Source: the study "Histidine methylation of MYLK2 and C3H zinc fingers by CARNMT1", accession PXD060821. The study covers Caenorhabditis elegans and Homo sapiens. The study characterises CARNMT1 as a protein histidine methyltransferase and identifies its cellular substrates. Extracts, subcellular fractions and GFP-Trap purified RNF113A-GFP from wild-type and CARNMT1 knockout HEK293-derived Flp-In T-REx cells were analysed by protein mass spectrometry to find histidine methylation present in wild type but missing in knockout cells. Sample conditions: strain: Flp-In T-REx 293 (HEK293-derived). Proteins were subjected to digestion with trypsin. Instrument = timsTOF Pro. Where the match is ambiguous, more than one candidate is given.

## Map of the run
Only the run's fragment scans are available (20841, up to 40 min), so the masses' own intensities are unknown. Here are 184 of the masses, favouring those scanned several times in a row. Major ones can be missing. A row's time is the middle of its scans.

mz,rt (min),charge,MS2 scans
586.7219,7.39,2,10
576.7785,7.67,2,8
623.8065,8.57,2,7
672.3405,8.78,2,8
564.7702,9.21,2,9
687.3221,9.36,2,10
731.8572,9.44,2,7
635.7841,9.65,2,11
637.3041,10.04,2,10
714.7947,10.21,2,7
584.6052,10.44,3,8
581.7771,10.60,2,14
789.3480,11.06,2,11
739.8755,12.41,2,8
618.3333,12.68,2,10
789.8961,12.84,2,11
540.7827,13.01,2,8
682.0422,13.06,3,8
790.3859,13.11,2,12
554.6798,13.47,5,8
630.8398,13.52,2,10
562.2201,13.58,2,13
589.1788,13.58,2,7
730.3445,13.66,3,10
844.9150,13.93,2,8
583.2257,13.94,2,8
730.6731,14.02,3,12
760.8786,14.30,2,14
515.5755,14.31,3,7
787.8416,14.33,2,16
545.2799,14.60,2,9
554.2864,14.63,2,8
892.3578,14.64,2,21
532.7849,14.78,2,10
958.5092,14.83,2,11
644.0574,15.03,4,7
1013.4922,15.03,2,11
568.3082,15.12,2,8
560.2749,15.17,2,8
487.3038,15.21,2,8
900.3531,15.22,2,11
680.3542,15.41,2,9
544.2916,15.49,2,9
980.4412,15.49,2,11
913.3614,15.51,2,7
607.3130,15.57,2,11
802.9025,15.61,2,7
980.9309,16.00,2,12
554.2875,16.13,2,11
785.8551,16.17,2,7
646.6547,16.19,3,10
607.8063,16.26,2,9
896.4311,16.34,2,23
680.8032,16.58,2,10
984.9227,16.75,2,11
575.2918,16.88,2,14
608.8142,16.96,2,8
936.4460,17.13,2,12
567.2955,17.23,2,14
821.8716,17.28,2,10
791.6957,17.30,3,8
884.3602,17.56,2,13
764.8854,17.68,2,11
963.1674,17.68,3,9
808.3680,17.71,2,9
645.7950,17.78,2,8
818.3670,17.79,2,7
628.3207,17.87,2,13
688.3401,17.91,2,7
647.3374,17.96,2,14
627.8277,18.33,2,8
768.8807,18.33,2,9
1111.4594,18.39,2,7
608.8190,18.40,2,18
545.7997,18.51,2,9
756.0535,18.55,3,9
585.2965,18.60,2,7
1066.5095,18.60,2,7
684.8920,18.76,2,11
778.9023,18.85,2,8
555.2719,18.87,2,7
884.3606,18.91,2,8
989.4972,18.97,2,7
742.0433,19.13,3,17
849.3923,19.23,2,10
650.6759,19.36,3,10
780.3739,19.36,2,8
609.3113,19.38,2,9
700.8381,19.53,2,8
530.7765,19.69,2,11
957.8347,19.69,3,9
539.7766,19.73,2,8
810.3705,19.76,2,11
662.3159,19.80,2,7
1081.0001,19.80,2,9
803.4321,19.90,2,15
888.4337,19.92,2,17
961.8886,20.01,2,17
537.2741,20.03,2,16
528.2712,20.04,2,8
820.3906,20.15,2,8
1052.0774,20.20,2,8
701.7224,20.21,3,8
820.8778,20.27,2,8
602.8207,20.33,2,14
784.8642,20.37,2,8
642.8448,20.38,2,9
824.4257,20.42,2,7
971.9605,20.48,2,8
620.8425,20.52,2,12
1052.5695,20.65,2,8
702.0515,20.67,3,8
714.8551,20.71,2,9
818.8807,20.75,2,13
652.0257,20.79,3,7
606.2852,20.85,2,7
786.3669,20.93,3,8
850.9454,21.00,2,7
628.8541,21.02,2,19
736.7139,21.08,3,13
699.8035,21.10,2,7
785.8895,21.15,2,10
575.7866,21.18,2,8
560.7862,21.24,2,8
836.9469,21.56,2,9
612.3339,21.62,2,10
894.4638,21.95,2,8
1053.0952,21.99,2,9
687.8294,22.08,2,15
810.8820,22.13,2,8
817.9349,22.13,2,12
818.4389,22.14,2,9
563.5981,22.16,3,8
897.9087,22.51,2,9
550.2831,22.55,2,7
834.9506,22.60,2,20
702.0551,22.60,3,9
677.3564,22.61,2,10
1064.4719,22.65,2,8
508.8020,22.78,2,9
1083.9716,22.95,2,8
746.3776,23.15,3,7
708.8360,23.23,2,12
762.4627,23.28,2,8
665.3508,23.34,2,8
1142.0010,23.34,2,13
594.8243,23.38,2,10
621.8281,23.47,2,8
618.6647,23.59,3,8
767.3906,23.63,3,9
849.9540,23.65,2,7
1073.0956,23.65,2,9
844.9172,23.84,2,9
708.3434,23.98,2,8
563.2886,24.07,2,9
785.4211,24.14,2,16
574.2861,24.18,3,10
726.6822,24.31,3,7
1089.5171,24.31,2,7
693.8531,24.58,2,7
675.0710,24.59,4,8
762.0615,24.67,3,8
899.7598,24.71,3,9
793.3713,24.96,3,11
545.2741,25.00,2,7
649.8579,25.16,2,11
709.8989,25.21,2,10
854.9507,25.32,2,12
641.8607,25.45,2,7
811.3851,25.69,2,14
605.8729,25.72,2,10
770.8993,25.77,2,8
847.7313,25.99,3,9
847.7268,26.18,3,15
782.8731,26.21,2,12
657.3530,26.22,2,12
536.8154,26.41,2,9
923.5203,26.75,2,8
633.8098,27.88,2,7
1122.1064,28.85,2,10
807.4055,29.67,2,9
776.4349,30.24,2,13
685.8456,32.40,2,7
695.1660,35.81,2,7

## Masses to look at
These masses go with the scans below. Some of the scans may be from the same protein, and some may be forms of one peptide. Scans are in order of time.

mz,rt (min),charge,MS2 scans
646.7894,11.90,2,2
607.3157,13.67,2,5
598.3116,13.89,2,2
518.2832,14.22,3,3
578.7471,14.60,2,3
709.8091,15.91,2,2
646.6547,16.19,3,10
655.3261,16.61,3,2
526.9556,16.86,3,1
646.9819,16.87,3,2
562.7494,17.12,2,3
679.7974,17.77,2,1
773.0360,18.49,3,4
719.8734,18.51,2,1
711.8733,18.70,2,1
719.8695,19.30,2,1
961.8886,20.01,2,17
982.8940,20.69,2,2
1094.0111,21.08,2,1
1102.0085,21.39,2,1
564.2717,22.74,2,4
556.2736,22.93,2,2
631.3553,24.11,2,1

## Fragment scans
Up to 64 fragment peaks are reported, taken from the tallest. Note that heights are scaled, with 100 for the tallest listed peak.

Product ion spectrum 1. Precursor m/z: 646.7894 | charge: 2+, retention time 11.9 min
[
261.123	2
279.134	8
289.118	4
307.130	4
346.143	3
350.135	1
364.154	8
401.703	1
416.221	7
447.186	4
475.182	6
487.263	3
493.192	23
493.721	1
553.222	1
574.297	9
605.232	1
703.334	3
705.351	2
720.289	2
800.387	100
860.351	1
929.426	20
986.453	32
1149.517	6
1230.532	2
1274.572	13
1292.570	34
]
Interpretation: (+42.01)-TYGEPESAGPSR
Posterior probability: 85%
Fragment annotation: y(4) = 416.221 | y(5) +A = 487.263 | y(6) +S = 574.297 | y(7) +E = 703.334 | y(8) +P = 800.387 | y(9) +E = 929.426 | y(10) +G = 986.453 | y(10) 2+ = 493.721 | y(11) +Y = 1149.517 | b(2) +(+42.01)-TY = 307.130 | b(3) +G = 364.154 | b(4) +E = 493.192 | b(2)-H2O = 289.118 | b(3)-H2O = 346.143 | b(4)-H2O = 475.182 | a(2) = 279.134 | prec = 1292.570 | int. YGE = 350.135 | int. YGEP = 447.186

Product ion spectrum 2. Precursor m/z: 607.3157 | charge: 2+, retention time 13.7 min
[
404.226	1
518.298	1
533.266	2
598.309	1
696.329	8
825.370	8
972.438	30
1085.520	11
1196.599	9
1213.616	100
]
Interpretation: KIFEYETQR
Posterior probability: 99%
Fragment annotation: y(3) +TQR = 404.226 | y(4) +E = 533.266 | y(5) +Y = 696.329 | y(6) +E = 825.370 | y(7) +F = 972.438 | y(8) +I = 1085.520 | b(4) = 518.298 | prec-H2O 2+ = 598.309 | prec = 1213.616

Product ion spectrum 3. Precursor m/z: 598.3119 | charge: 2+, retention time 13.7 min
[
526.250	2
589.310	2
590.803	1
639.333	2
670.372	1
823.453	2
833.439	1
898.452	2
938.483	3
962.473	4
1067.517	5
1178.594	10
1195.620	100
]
Interpretation: KEDALLYQ(+0.98)SK
Posterior probability: 99%
Fragment annotation: y(4) = 526.250 | y(5) +L = 639.333 | y(7) +AL = 823.453 | y(8) +D = 938.483 | y(9) +E = 1067.517 | b(6) = 670.372 | b(7) +Y = 833.439 | b(8) +Q(+0.98) = 962.473 | prec-H2O 2+ = 589.310 | prec = 1195.620

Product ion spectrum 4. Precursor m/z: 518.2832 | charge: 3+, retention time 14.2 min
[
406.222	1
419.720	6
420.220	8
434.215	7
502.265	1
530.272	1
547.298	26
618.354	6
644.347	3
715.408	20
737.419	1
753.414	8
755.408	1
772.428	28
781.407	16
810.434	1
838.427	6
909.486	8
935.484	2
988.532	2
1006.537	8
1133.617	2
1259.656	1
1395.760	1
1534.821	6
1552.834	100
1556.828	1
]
Interpretation: RYNIPHGPVVGSTR
Posterior probability: 99%
Fragment annotation: y(4) = 420.220 | y(6) +VV = 618.354 | y(7) +P = 715.408 | y(8) +G = 772.428 | y(9) +H = 909.486 | y(10) +P = 1006.537 | b(3) +RYN = 434.215 | b(4) +I = 547.298 | b(5) +P = 644.347 | b(6) +H = 781.407 | b(7) +G = 838.427 | b(7) 2+ = 419.720 | b(8) +P = 935.484 | b(10) +VV = 1133.617 | y(5)-NH3 = 502.265 | y(8)-NH3 = 755.408 | y(10)-H2O = 988.532 | b(4)-NH3 = 530.272 | b(12)-H2O = 1259.656 | a(3) = 406.222 | a(6) = 753.414 | a(7) = 810.434 | prec = 1552.834

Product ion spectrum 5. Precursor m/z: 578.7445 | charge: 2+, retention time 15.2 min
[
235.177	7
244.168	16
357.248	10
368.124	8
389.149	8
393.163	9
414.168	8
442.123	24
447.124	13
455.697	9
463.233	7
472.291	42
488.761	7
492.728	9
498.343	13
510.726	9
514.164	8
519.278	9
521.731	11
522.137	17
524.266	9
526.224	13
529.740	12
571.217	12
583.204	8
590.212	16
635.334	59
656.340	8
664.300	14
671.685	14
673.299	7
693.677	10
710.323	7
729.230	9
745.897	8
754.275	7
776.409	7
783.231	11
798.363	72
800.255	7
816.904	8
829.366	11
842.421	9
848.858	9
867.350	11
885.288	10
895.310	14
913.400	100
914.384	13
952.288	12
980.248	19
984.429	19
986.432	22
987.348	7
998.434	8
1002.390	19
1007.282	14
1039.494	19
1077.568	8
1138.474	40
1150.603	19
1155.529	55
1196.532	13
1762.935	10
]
Interpretation: GDADM(+31.99)YDLPK
Posterior probability: 90%
Fragment annotation: y(2) +PK = 244.168 | y(3) +L = 357.248 | y(5) +YD = 635.334 | y(6) +M(+31.99) = 798.363 | y(7) +D = 913.400 | y(8) +A = 984.429 | y(8) 2+ = 492.728 | b(7) = 800.255 | b(8)-H2O = 895.310

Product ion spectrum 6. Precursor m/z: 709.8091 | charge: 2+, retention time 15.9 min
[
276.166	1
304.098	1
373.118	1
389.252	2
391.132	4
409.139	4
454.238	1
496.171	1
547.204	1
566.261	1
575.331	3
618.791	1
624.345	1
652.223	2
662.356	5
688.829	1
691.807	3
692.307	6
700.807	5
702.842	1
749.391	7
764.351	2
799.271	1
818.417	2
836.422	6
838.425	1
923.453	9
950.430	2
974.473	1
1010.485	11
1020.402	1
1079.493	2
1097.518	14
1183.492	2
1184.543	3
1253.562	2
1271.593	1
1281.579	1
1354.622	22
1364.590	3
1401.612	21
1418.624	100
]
Interpretation: M(+15.99)SSSSSSSSWLTR
Posterior probability: 99%
Fragment annotation: y(2) +TR = 276.166 | y(3) +L = 389.252 | y(4) +W = 575.331 | y(5) +S = 662.356 | y(6) +S = 749.391 | y(7) +S = 836.422 | y(8) +S = 923.453 | y(9) +S = 1010.485 | y(10) +S = 1097.518 | y(11) +S = 1184.543 | y(12) +S = 1271.593 | b(4) = 409.139 | b(5) +S = 496.171 | y(7)-H2O = 818.417 | y(10)-H2O = 1079.493 | y(12)-H2O = 1253.562 | b(3)-H2O = 304.098 | b(4)-H2O = 391.132 | b(7)-H2O = 652.223 | prec-H2O 2+ = 700.807 | prec = 1418.624

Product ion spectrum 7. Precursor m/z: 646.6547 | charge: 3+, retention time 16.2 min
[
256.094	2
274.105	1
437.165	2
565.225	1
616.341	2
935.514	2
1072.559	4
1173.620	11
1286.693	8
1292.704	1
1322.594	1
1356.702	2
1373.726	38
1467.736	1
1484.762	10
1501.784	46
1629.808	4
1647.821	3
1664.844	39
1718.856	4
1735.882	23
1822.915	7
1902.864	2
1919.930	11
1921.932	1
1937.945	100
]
Interpretation: DSAYQSITHYRPVSASR
Posterior probability: 99%
Fragment annotation: y(6) = 616.341 | y(8) +YR = 935.514 | y(9) +H = 1072.559 | y(10) +T = 1173.620 | y(11) +I = 1286.693 | y(12) +S = 1373.726 | y(13) +Q = 1501.784 | y(14) +Y = 1664.844 | y(15) +A = 1735.882 | y(16) +S = 1822.915 | b(3) +DSA = 274.105 | b(4) +Y = 437.165 | b(5) +Q = 565.225 | y(12)-NH3 = 1356.702 | y(13)-NH3 = 1484.762 | y(14)-NH3 = 1647.821 | y(15)-NH3 = 1718.856 | b(3)-H2O = 256.094 | prec = 1937.945

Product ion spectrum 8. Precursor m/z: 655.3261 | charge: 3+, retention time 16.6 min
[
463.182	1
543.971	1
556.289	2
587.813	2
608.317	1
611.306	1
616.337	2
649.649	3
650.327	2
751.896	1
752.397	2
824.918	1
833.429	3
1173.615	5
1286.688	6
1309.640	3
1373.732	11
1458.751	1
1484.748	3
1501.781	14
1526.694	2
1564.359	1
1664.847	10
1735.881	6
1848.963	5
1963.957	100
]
Interpretation: (+26.02)-DSAYQSITHYRPVSASR
Posterior probability: 35%
Fragment annotation: y(6) = 616.337 | y(10) = 1173.615 | y(11) +I = 1286.688 | y(12) +S = 1373.732 | y(13) +Q = 1501.781 | y(14) +Y = 1664.847 | y(15) +A = 1735.881 | b(4) = 463.182 | y(13)-NH3 = 1484.748 | prec-NH3 3+ = 649.649 | prec = 1963.957

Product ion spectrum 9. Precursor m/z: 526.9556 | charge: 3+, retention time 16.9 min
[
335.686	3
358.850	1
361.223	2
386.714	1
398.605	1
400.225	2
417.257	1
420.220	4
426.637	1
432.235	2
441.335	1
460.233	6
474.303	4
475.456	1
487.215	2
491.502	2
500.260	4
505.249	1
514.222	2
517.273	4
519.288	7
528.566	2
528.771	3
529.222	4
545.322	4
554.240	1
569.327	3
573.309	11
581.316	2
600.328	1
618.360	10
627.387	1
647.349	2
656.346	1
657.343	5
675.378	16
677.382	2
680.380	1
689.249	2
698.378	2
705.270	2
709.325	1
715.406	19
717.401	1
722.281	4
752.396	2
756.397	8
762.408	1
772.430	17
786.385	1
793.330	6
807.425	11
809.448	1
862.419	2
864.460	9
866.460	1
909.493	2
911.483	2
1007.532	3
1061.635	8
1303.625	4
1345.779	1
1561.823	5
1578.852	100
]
Against scan 4, the neutral mass is about 26.02 Da heavier. Recurring here: scan 4's y(4), y(6), y(7), y(8) and y(9). Moved by the same mass: that scan's b(3) to 460.233, b(4) to 573.309, b(6) to 807.425, b(7) to 864.460.
Interpretation: (+26.02)-RYNIPHGPVVGSTR
Posterior probability: 75%
Fragment annotation: y(4) = 420.220 | y(5) +V = 519.288 | y(6) +V = 618.360 | y(7) +P = 715.406 | y(8) +G = 772.430 | y(8) 2+ = 386.714 | y(9) +H = 909.493 | b(3) +(+26.02)-RYN = 460.233 | b(4) +I = 573.309 | b(5) 2+ +P = 335.686 | b(6) +H = 807.425 | b(7) +G = 864.460 | y(7)-NH3 = 698.378 | b(11)-NH3 2+ = 600.328 | a(3) = 432.235 | a(4) = 545.322 | prec = 1578.852

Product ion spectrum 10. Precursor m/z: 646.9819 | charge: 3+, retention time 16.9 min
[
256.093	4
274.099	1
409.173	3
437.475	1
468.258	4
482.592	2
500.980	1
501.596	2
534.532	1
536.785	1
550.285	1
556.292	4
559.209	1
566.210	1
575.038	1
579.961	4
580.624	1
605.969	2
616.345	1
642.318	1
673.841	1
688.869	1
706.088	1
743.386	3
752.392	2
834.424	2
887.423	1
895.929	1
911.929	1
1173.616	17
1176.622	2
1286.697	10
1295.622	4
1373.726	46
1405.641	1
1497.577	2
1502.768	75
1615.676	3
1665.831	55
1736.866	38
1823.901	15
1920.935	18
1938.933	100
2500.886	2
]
Relative to scan 7, the neutral mass is about 0.98 Da heavier. Recurring here: scan 7's b(3), y(6), y(10), y(11) and y(12). Moved by the same mass: scan 7's b(5) to 566.210, y(13) to 1502.768, y(14) to 1665.831, y(15) to 1736.866, y(16) to 1823.901.
Interpretation: DSAYQ(+0.98)SITHYRPVSASR
Posterior probability: 99%
Fragment annotation: y(6) = 616.345 | y(8) 2+ +YR = 468.258 | y(9) 2+ +H = 536.785 | y(10) +T = 1173.616 | y(11) +I = 1286.697 | y(12) +S = 1373.726 | y(13) +Q(+0.98) = 1502.768 | y(14) +Y = 1665.831 | y(15) +A = 1736.866 | y(16) +S = 1823.901 | b(3) +DSA = 274.099 | b(5) +YQ(+0.98) = 566.210 | b(3)-H2O = 256.093 | prec = 1938.933

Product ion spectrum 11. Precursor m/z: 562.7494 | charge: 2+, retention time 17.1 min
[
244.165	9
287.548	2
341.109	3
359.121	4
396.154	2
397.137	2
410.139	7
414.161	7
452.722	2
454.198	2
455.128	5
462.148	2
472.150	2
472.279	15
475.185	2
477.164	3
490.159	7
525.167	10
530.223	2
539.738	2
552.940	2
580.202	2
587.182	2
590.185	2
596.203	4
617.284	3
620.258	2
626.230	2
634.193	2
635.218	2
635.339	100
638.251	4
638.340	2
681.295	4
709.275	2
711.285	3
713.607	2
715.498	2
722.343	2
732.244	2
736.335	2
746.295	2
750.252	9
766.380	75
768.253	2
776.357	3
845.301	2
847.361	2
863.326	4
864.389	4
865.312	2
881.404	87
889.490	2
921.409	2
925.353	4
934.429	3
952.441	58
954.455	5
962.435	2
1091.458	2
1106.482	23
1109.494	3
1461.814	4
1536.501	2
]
Against scan 5, this peptide measures about 31.99 Da lighter. The peaks in common include that scan's y(2) and y(5). Moved by the same mass: scan 5's b(7) to 768.253, y(6) to 766.380, y(7) to 881.404, y(8) to 952.441.
Interpretation: GDADMYDLPK
Posterior probability: 99%
Fragment annotation: y(2) +PK = 244.165 | y(4) +DL = 472.279 | y(5) +Y = 635.339 | y(6) +M = 766.380 | y(7) +D = 881.404 | y(8) +A = 952.441 | b(4) = 359.121 | b(5) +M = 490.159 | b(7) +YD = 768.253 | y(7)-NH3 = 864.389 | y(8)-H2O = 934.429 | b(4)-H2O = 341.109 | b(5)-H2O = 472.150 | b(6)-H2O = 635.218 | b(8)-H2O = 863.326 | int. DMY = 410.139 | int. DMYD = 525.167

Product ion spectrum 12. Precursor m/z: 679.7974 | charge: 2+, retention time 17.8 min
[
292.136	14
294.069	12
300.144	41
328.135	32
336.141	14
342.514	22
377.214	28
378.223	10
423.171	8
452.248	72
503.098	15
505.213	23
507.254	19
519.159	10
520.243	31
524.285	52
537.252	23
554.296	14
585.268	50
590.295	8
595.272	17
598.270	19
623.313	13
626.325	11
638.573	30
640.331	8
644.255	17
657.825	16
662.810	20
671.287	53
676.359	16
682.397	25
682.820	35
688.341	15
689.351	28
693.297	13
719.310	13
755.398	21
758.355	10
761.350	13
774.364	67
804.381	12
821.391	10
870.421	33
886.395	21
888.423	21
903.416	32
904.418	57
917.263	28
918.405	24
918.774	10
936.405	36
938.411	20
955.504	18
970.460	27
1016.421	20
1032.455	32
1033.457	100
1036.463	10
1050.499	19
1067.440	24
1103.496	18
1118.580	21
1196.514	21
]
Interpretation: YYEESYFTTR
Posterior probability: 99%
Fragment annotation: y(3) +TTR = 377.214 | y(4) +F = 524.285 | y(6) +SY = 774.364 | y(7) +E = 903.416 | y(8) +E = 1032.455 | y(9) 2+ +Y = 598.270 | y(4)-NH3 = 507.254 | y(7)-NH3 = 886.395 | prec-NH3 2+ = 671.287

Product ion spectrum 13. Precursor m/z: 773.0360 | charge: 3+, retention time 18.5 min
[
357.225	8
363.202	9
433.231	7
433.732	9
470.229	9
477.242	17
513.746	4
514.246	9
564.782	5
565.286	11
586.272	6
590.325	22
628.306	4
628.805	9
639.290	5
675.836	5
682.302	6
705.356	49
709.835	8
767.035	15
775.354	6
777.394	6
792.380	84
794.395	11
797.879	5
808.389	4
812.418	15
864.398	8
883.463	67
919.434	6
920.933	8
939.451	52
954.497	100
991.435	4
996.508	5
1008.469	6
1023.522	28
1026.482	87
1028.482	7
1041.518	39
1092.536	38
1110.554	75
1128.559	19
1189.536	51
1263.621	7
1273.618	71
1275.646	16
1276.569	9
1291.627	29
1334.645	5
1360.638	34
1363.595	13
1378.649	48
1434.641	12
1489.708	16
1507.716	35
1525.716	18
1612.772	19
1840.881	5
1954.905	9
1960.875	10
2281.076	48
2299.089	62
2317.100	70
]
Interpretation: RLSPPSSSAASSYSFSDLNSTR
Posterior probability: 99%
Fragment annotation: y(3) +STR = 363.202 | y(4) +N = 477.242 | y(5) +L = 590.325 | y(6) +D = 705.356 | y(7) +S = 792.380 | y(8) +F = 939.451 | y(8) 2+ = 470.229 | y(9) +S = 1026.482 | y(9) 2+ = 513.746 | y(10) +Y = 1189.536 | y(11) +S = 1276.569 | y(12) +S = 1363.595 | y(12) 2+ = 682.302 | y(13) +A = 1434.641 | y(19) = 1960.875 | b(3) +RLS = 357.225 | b(8) = 812.418 | b(9) +A = 883.463 | b(10) +A = 954.497 | b(11) +S = 1041.518 | b(12) +S = 1128.559 | b(12) 2+ = 564.782 | b(13) +Y = 1291.627 | b(14) +S = 1378.649 | b(15) +F = 1525.716 | b(16) +S = 1612.772 | b(17) 2+ +D = 864.398 | b(18) +L = 1840.881 | b(18) 2+ = 920.933 | b(19) +N = 1954.905 | y(7)-NH3 = 775.354 | y(9)-H2O = 1008.469 | y(10)-H2O 2+ = 586.272 | b(9)-H2O 2+ = 433.231 | b(11)-H2O = 1023.522 | b(12)-H2O = 1110.554 | b(13)-H2O = 1273.618 | b(14)-H2O = 1360.638 | b(15)-H2O = 1507.716 | b(16)-H2O 2+ = 797.879 | a(13) = 1263.621 | prec-H2O 3+ = 767.035 | prec = 2317.100

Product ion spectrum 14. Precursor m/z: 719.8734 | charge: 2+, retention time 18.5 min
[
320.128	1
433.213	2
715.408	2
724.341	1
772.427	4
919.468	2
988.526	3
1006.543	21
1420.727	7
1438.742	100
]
Interpretation: (+42.01)-YNIPHGPVVGSTR
Posterior probability: 35%
Fragment annotation: y(7) = 715.408 | y(8) +G = 772.427 | y(10) +PH = 1006.543 | b(2) +(+42.01)-YN = 320.128 | b(3) +I = 433.213 | b(6) +PHG = 724.341 | y(10)-H2O = 988.526 | prec = 1438.742

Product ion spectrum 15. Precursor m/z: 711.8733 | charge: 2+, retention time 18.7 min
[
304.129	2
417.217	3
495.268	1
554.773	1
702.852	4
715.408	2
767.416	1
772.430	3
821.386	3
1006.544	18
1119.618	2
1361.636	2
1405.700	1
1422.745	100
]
Interpretation: (+26.02)-YNIPHGPVVGSTR
Posterior probability: 35%
Fragment annotation: y(7) = 715.408 | y(8) +G = 772.430 | y(10) +PH = 1006.544 | y(11) +I = 1119.618 | b(2) +(+26.02)-YN = 304.129 | b(3) +I = 417.217 | prec = 1422.745

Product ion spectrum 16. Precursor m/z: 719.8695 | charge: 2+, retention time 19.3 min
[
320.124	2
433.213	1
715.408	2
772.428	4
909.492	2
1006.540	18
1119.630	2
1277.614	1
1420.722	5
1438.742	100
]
Interpretation: (+42.01)-YNIPHGPVVGSTR
Posterior probability: 35%
Fragment annotation: y(7) = 715.408 | y(8) +G = 772.428 | y(9) +H = 909.492 | y(10) +P = 1006.540 | y(11) +I = 1119.630 | b(2) +(+42.01)-YN = 320.124 | b(3) +I = 433.213 | prec = 1438.742

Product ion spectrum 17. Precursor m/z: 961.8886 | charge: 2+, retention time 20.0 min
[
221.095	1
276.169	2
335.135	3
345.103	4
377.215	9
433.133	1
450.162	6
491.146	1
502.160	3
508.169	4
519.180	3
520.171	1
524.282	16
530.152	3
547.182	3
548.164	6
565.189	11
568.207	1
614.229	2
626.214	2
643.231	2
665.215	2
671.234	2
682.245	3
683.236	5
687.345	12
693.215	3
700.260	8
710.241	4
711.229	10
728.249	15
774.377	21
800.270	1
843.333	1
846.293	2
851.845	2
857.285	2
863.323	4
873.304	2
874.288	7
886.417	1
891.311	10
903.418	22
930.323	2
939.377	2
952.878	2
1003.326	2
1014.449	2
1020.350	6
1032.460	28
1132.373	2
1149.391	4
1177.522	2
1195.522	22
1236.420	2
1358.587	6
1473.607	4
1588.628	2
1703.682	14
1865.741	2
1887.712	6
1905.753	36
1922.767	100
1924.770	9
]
Against scan 12, this peptide measures about 564.18 Da heavier. Shared peaks include scan 12's y(3), y(4), y(6), y(7) and y(8).
Interpretation: GYNDDYYEESYFTTR
Posterior probability: 99%
Fragment annotation: y(2) +TR = 276.169 | y(3) +T = 377.215 | y(4) +F = 524.282 | y(5) +Y = 687.345 | y(6) +S = 774.377 | y(7) +E = 903.418 | y(8) +E = 1032.460 | y(9) +Y = 1195.522 | y(10) +Y = 1358.587 | y(11) +D = 1473.607 | y(12) +D = 1588.628 | y(13) 2+ +N = 851.845 | y(14) +Y = 1865.741 | b(2) +GY = 221.095 | b(3) +N = 335.135 | b(4) +D = 450.162 | b(5) +D = 565.189 | b(6) +Y = 728.249 | b(7) +Y = 891.311 | b(8) +E = 1020.350 | b(9) +E = 1149.391 | b(10) +S = 1236.420 | y(8)-H2O = 1014.449 | y(9)-H2O = 1177.522 | y(13)-NH3 2+ = 843.333 | b(4)-NH3 = 433.133 | b(5)-H2O = 547.182 | b(5)-NH3 = 548.164 | b(6)-H2O = 710.241 | b(6)-NH3 = 711.229 | b(7)-H2O = 873.304 | b(7)-NH3 = 874.288 | b(8)-NH3 = 1003.326 | b(9)-NH3 = 1132.373 | a(6) = 700.260 | a(7) = 863.323 | prec-H2O 2+ = 952.878 | prec = 1922.767 | int. NDD = 345.103 | int. YNDD = 508.169

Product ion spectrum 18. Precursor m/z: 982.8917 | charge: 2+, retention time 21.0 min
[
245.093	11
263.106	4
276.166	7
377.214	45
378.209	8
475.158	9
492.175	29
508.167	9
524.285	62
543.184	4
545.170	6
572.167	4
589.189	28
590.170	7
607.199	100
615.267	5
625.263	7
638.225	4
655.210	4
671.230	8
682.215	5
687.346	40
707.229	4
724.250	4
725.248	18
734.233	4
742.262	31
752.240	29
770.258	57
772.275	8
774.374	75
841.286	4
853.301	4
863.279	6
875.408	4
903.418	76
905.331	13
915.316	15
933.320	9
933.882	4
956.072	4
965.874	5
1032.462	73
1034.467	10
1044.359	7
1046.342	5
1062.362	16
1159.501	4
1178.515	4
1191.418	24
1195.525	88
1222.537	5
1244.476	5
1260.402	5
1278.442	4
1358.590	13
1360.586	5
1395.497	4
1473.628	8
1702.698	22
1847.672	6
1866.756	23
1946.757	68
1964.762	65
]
Relative to scan 17, the neutral mass is about 42.01 Da heavier. The peaks in common include scan 17's y(4), y(5), y(6), y(7), y(8), y(9), y(10) and y(11). Shifted by that mass: that scan's b(2) to 263.106, b(4) to 492.175, b(5) to 607.199, b(6) to 770.258, b(7) to 933.320.
Interpretation: (+42.01)-GYNDDYYEESYFTTR
Posterior probability: 75%
Fragment annotation: y(2) +TR = 276.166 | y(3) +T = 377.214 | y(4) +F = 524.285 | y(5) +Y = 687.346 | y(6) +S = 774.374 | y(7) +E = 903.418 | y(8) +E = 1032.462 | y(9) +Y = 1195.525 | y(10) +Y = 1358.590 | y(11) +D = 1473.628 | y(13) +ND = 1702.698 | b(2) +(+42.01)-GY = 263.106 | b(4) +ND = 492.175 | b(5) +D = 607.199 | b(6) +Y = 770.258 | b(7) +Y = 933.320 | b(8) +E = 1062.362 | b(9) +E = 1191.418 | b(10) +S = 1278.442 | y(9)-NH3 = 1178.515 | b(2)-H2O = 245.093 | b(5)-H2O = 589.189 | b(5)-NH3 = 590.170 | b(6)-H2O = 752.240 | b(7)-H2O = 915.316 | b(8)-H2O = 1044.359 | a(6) = 742.262 | a(7) = 905.331 | int. YNDD = 508.167

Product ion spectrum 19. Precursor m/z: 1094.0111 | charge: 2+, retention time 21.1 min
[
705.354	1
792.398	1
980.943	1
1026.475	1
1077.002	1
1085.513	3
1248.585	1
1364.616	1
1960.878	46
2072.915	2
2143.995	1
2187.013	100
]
Interpretation: (+26.02)-LSPPSSSAASSYSFSDLNSTR
Posterior probability: 40%
Fragment annotation: y(6) = 705.354 | y(7) +S = 792.398 | y(9) +SF = 1026.475 | y(19) = 1960.878 | y(19) 2+ = 980.943 | b(13) = 1248.585 | prec-NH3 2+ = 1085.513 | prec = 2187.013

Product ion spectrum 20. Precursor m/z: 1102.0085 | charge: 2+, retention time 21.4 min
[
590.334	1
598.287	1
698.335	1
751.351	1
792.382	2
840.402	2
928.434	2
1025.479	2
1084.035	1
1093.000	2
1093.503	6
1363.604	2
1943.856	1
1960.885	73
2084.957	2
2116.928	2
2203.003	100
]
Interpretation: (+42.01)-LSPPSSSAASSYSFSDLNSTR
Posterior probability: 40%
Fragment annotation: y(5) = 590.334 | y(7) +SD = 792.382 | y(12) = 1363.604 | y(19) = 1960.885 | b(7) = 698.335 | b(9) +AA = 840.402 | y(19)-NH3 = 1943.856 | b(8)-H2O = 751.351 | prec-H2O 2+ = 1093.000 | prec-NH3 2+ = 1093.503 | prec = 2203.003

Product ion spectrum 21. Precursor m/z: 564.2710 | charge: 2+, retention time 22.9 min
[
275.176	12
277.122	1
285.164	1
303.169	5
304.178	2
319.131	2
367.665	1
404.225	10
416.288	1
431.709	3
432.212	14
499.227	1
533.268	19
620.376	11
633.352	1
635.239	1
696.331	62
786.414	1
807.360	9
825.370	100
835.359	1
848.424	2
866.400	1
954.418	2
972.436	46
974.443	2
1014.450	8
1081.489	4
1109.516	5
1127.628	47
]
Relative to scan 2, the neutral mass is about 86.09 Da lighter. Recurring here: scan 2's y(3), y(4), y(5) and y(7). Moved by the same mass: scan 2's b(4) to 432.212 (b(3) here).
Interpretation: (+42.01)-IFEYETQR
Posterior probability: 85%
Fragment annotation: y(3) +TQR = 404.225 | y(4) +E = 533.268 | y(5) +Y = 696.331 | y(7) +FE = 972.436 | b(2) +(+42.01)-IF = 303.169 | b(3) +E = 432.212 | b(6) +YET = 825.370 | b(6)-H2O = 807.360 | a(2) = 275.176

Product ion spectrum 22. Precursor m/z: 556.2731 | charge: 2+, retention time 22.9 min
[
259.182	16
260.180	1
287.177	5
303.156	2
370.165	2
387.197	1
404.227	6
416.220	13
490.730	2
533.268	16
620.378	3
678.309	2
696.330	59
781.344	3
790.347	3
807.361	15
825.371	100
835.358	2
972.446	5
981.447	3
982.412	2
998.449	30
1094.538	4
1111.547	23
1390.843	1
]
Against scan 21, the neutral mass is about 16.00 Da lighter. Shared peaks include that scan's y(3), y(4), y(5) and y(7). Moved by the same mass: scan 21's b(2) to 287.177, b(3) to 416.220.
Interpretation: (+26.02)-IFEYETQR
Posterior probability: 85%
Fragment annotation: y(3) +TQR = 404.227 | y(4) +E = 533.268 | y(5) +Y = 696.330 | y(6) +E = 825.371 | y(7) +F = 972.446 | b(2) +(+26.02)-IF = 287.177 | b(3) +E = 416.220 | y(3)-NH3 = 387.197 | y(6)-H2O = 807.361 | a(2) = 259.182 | prec = 1111.547

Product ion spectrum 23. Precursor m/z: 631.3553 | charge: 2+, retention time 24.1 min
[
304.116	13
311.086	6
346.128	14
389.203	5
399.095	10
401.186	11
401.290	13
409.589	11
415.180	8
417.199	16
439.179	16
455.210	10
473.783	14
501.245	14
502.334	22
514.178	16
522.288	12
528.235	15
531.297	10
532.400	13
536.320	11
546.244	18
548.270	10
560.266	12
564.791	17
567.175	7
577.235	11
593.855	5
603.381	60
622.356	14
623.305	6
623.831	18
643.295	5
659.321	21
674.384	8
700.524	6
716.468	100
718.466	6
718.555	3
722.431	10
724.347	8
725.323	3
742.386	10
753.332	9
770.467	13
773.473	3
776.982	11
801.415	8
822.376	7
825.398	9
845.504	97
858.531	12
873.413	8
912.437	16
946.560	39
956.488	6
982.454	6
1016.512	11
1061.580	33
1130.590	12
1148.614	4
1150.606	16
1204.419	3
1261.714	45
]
Interpretation: LSDTELTTLLR
Posterior probability: 99%
Fragment annotation: y(3) +LLR = 401.290 | y(4) +T = 502.334 | y(5) +T = 603.381 | y(6) +L = 716.468 | y(7) +E = 845.504 | y(8) +T = 946.560 | y(8) 2+ = 473.783 | y(9) +D = 1061.580 | y(9) 2+ = 531.297 | y(10) +S = 1148.614 | b(4) = 417.199 | b(5) +E = 546.244 | b(6) +L = 659.321 | y(9)-H2O 2+ = 522.288 | y(10)-H2O = 1130.590 | b(5)-H2O = 528.235 | b(9)-H2O = 956.488 | a(4) = 389.203 | prec-H2O 2+ = 622.356 | int. SDT = 304.116 | int. DTE = 346.128

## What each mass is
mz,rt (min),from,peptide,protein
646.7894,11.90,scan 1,(+42.01)-TYGEPESAGPSR,EMD
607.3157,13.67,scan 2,KIFEYETQR,EMD
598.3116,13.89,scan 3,KEDALLYQ(+0.98)SK,EMD
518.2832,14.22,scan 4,RYNIPHGPVVGSTR,EMD
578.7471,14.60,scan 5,GDADM(+31.99)YDLPK,EMD
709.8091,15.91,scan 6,M(+15.99)SSSSSSSSWLTR,EMD
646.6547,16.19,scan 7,DSAYQSITHYRPVSASR,EMD
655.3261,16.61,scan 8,(+26.02)-DSAYQSITHYRPVSASR (only a guess),"EMD, if the peptide is right"
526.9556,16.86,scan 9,(+26.02)-RYNIPHGPVVGSTR (uncertain),"EMD, if the peptide is right"
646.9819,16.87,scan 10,DSAYQ(+0.98)SITHYRPVSASR,EMD
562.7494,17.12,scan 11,GDADMYDLPK,EMD
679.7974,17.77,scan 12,YYEESYFTTR,EMD
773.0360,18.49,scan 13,RLSPPSSSAASSYSFSDLNSTR,EMD
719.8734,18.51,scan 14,(+42.01)-YNIPHGPVVGSTR (only a guess),"EMD, if the peptide is right"
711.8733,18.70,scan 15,(+26.02)-YNIPHGPVVGSTR (only a guess),"EMD, if the peptide is right"
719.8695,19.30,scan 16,(+42.01)-YNIPHGPVVGSTR (only a guess),"EMD, if the peptide is right"
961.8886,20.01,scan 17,GYNDDYYEESYFTTR,EMD
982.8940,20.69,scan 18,(+42.01)-GYNDDYYEESYFTTR (uncertain),"EMD, if the peptide is right"
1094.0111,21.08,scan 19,(+26.02)-LSPPSSSAASSYSFSDLNSTR (only a guess),"EMD, if the peptide is right"
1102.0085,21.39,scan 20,(+42.01)-LSPPSSSAASSYSFSDLNSTR (only a guess),"EMD, if the peptide is right"
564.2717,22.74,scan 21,(+42.01)-IFEYETQR,EMD
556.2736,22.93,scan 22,(+26.02)-IFEYETQR,EMD
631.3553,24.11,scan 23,LSDTELTTLLR,EMD

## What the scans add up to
- Scans 1, 2, 3, 4, 5, 6, 7, 10, 11, 12, 13, 17, 21, 22 and 23: 12 peptides of Emerin (EMD, P50402, Homo sapiens). These scans cover residues 7-31, 37-45, 47-115, 158-174 and 191-203 of its 254 residues. Scans 8, 9, 14, 15, 16, 18, 19 and 20 may belong here too.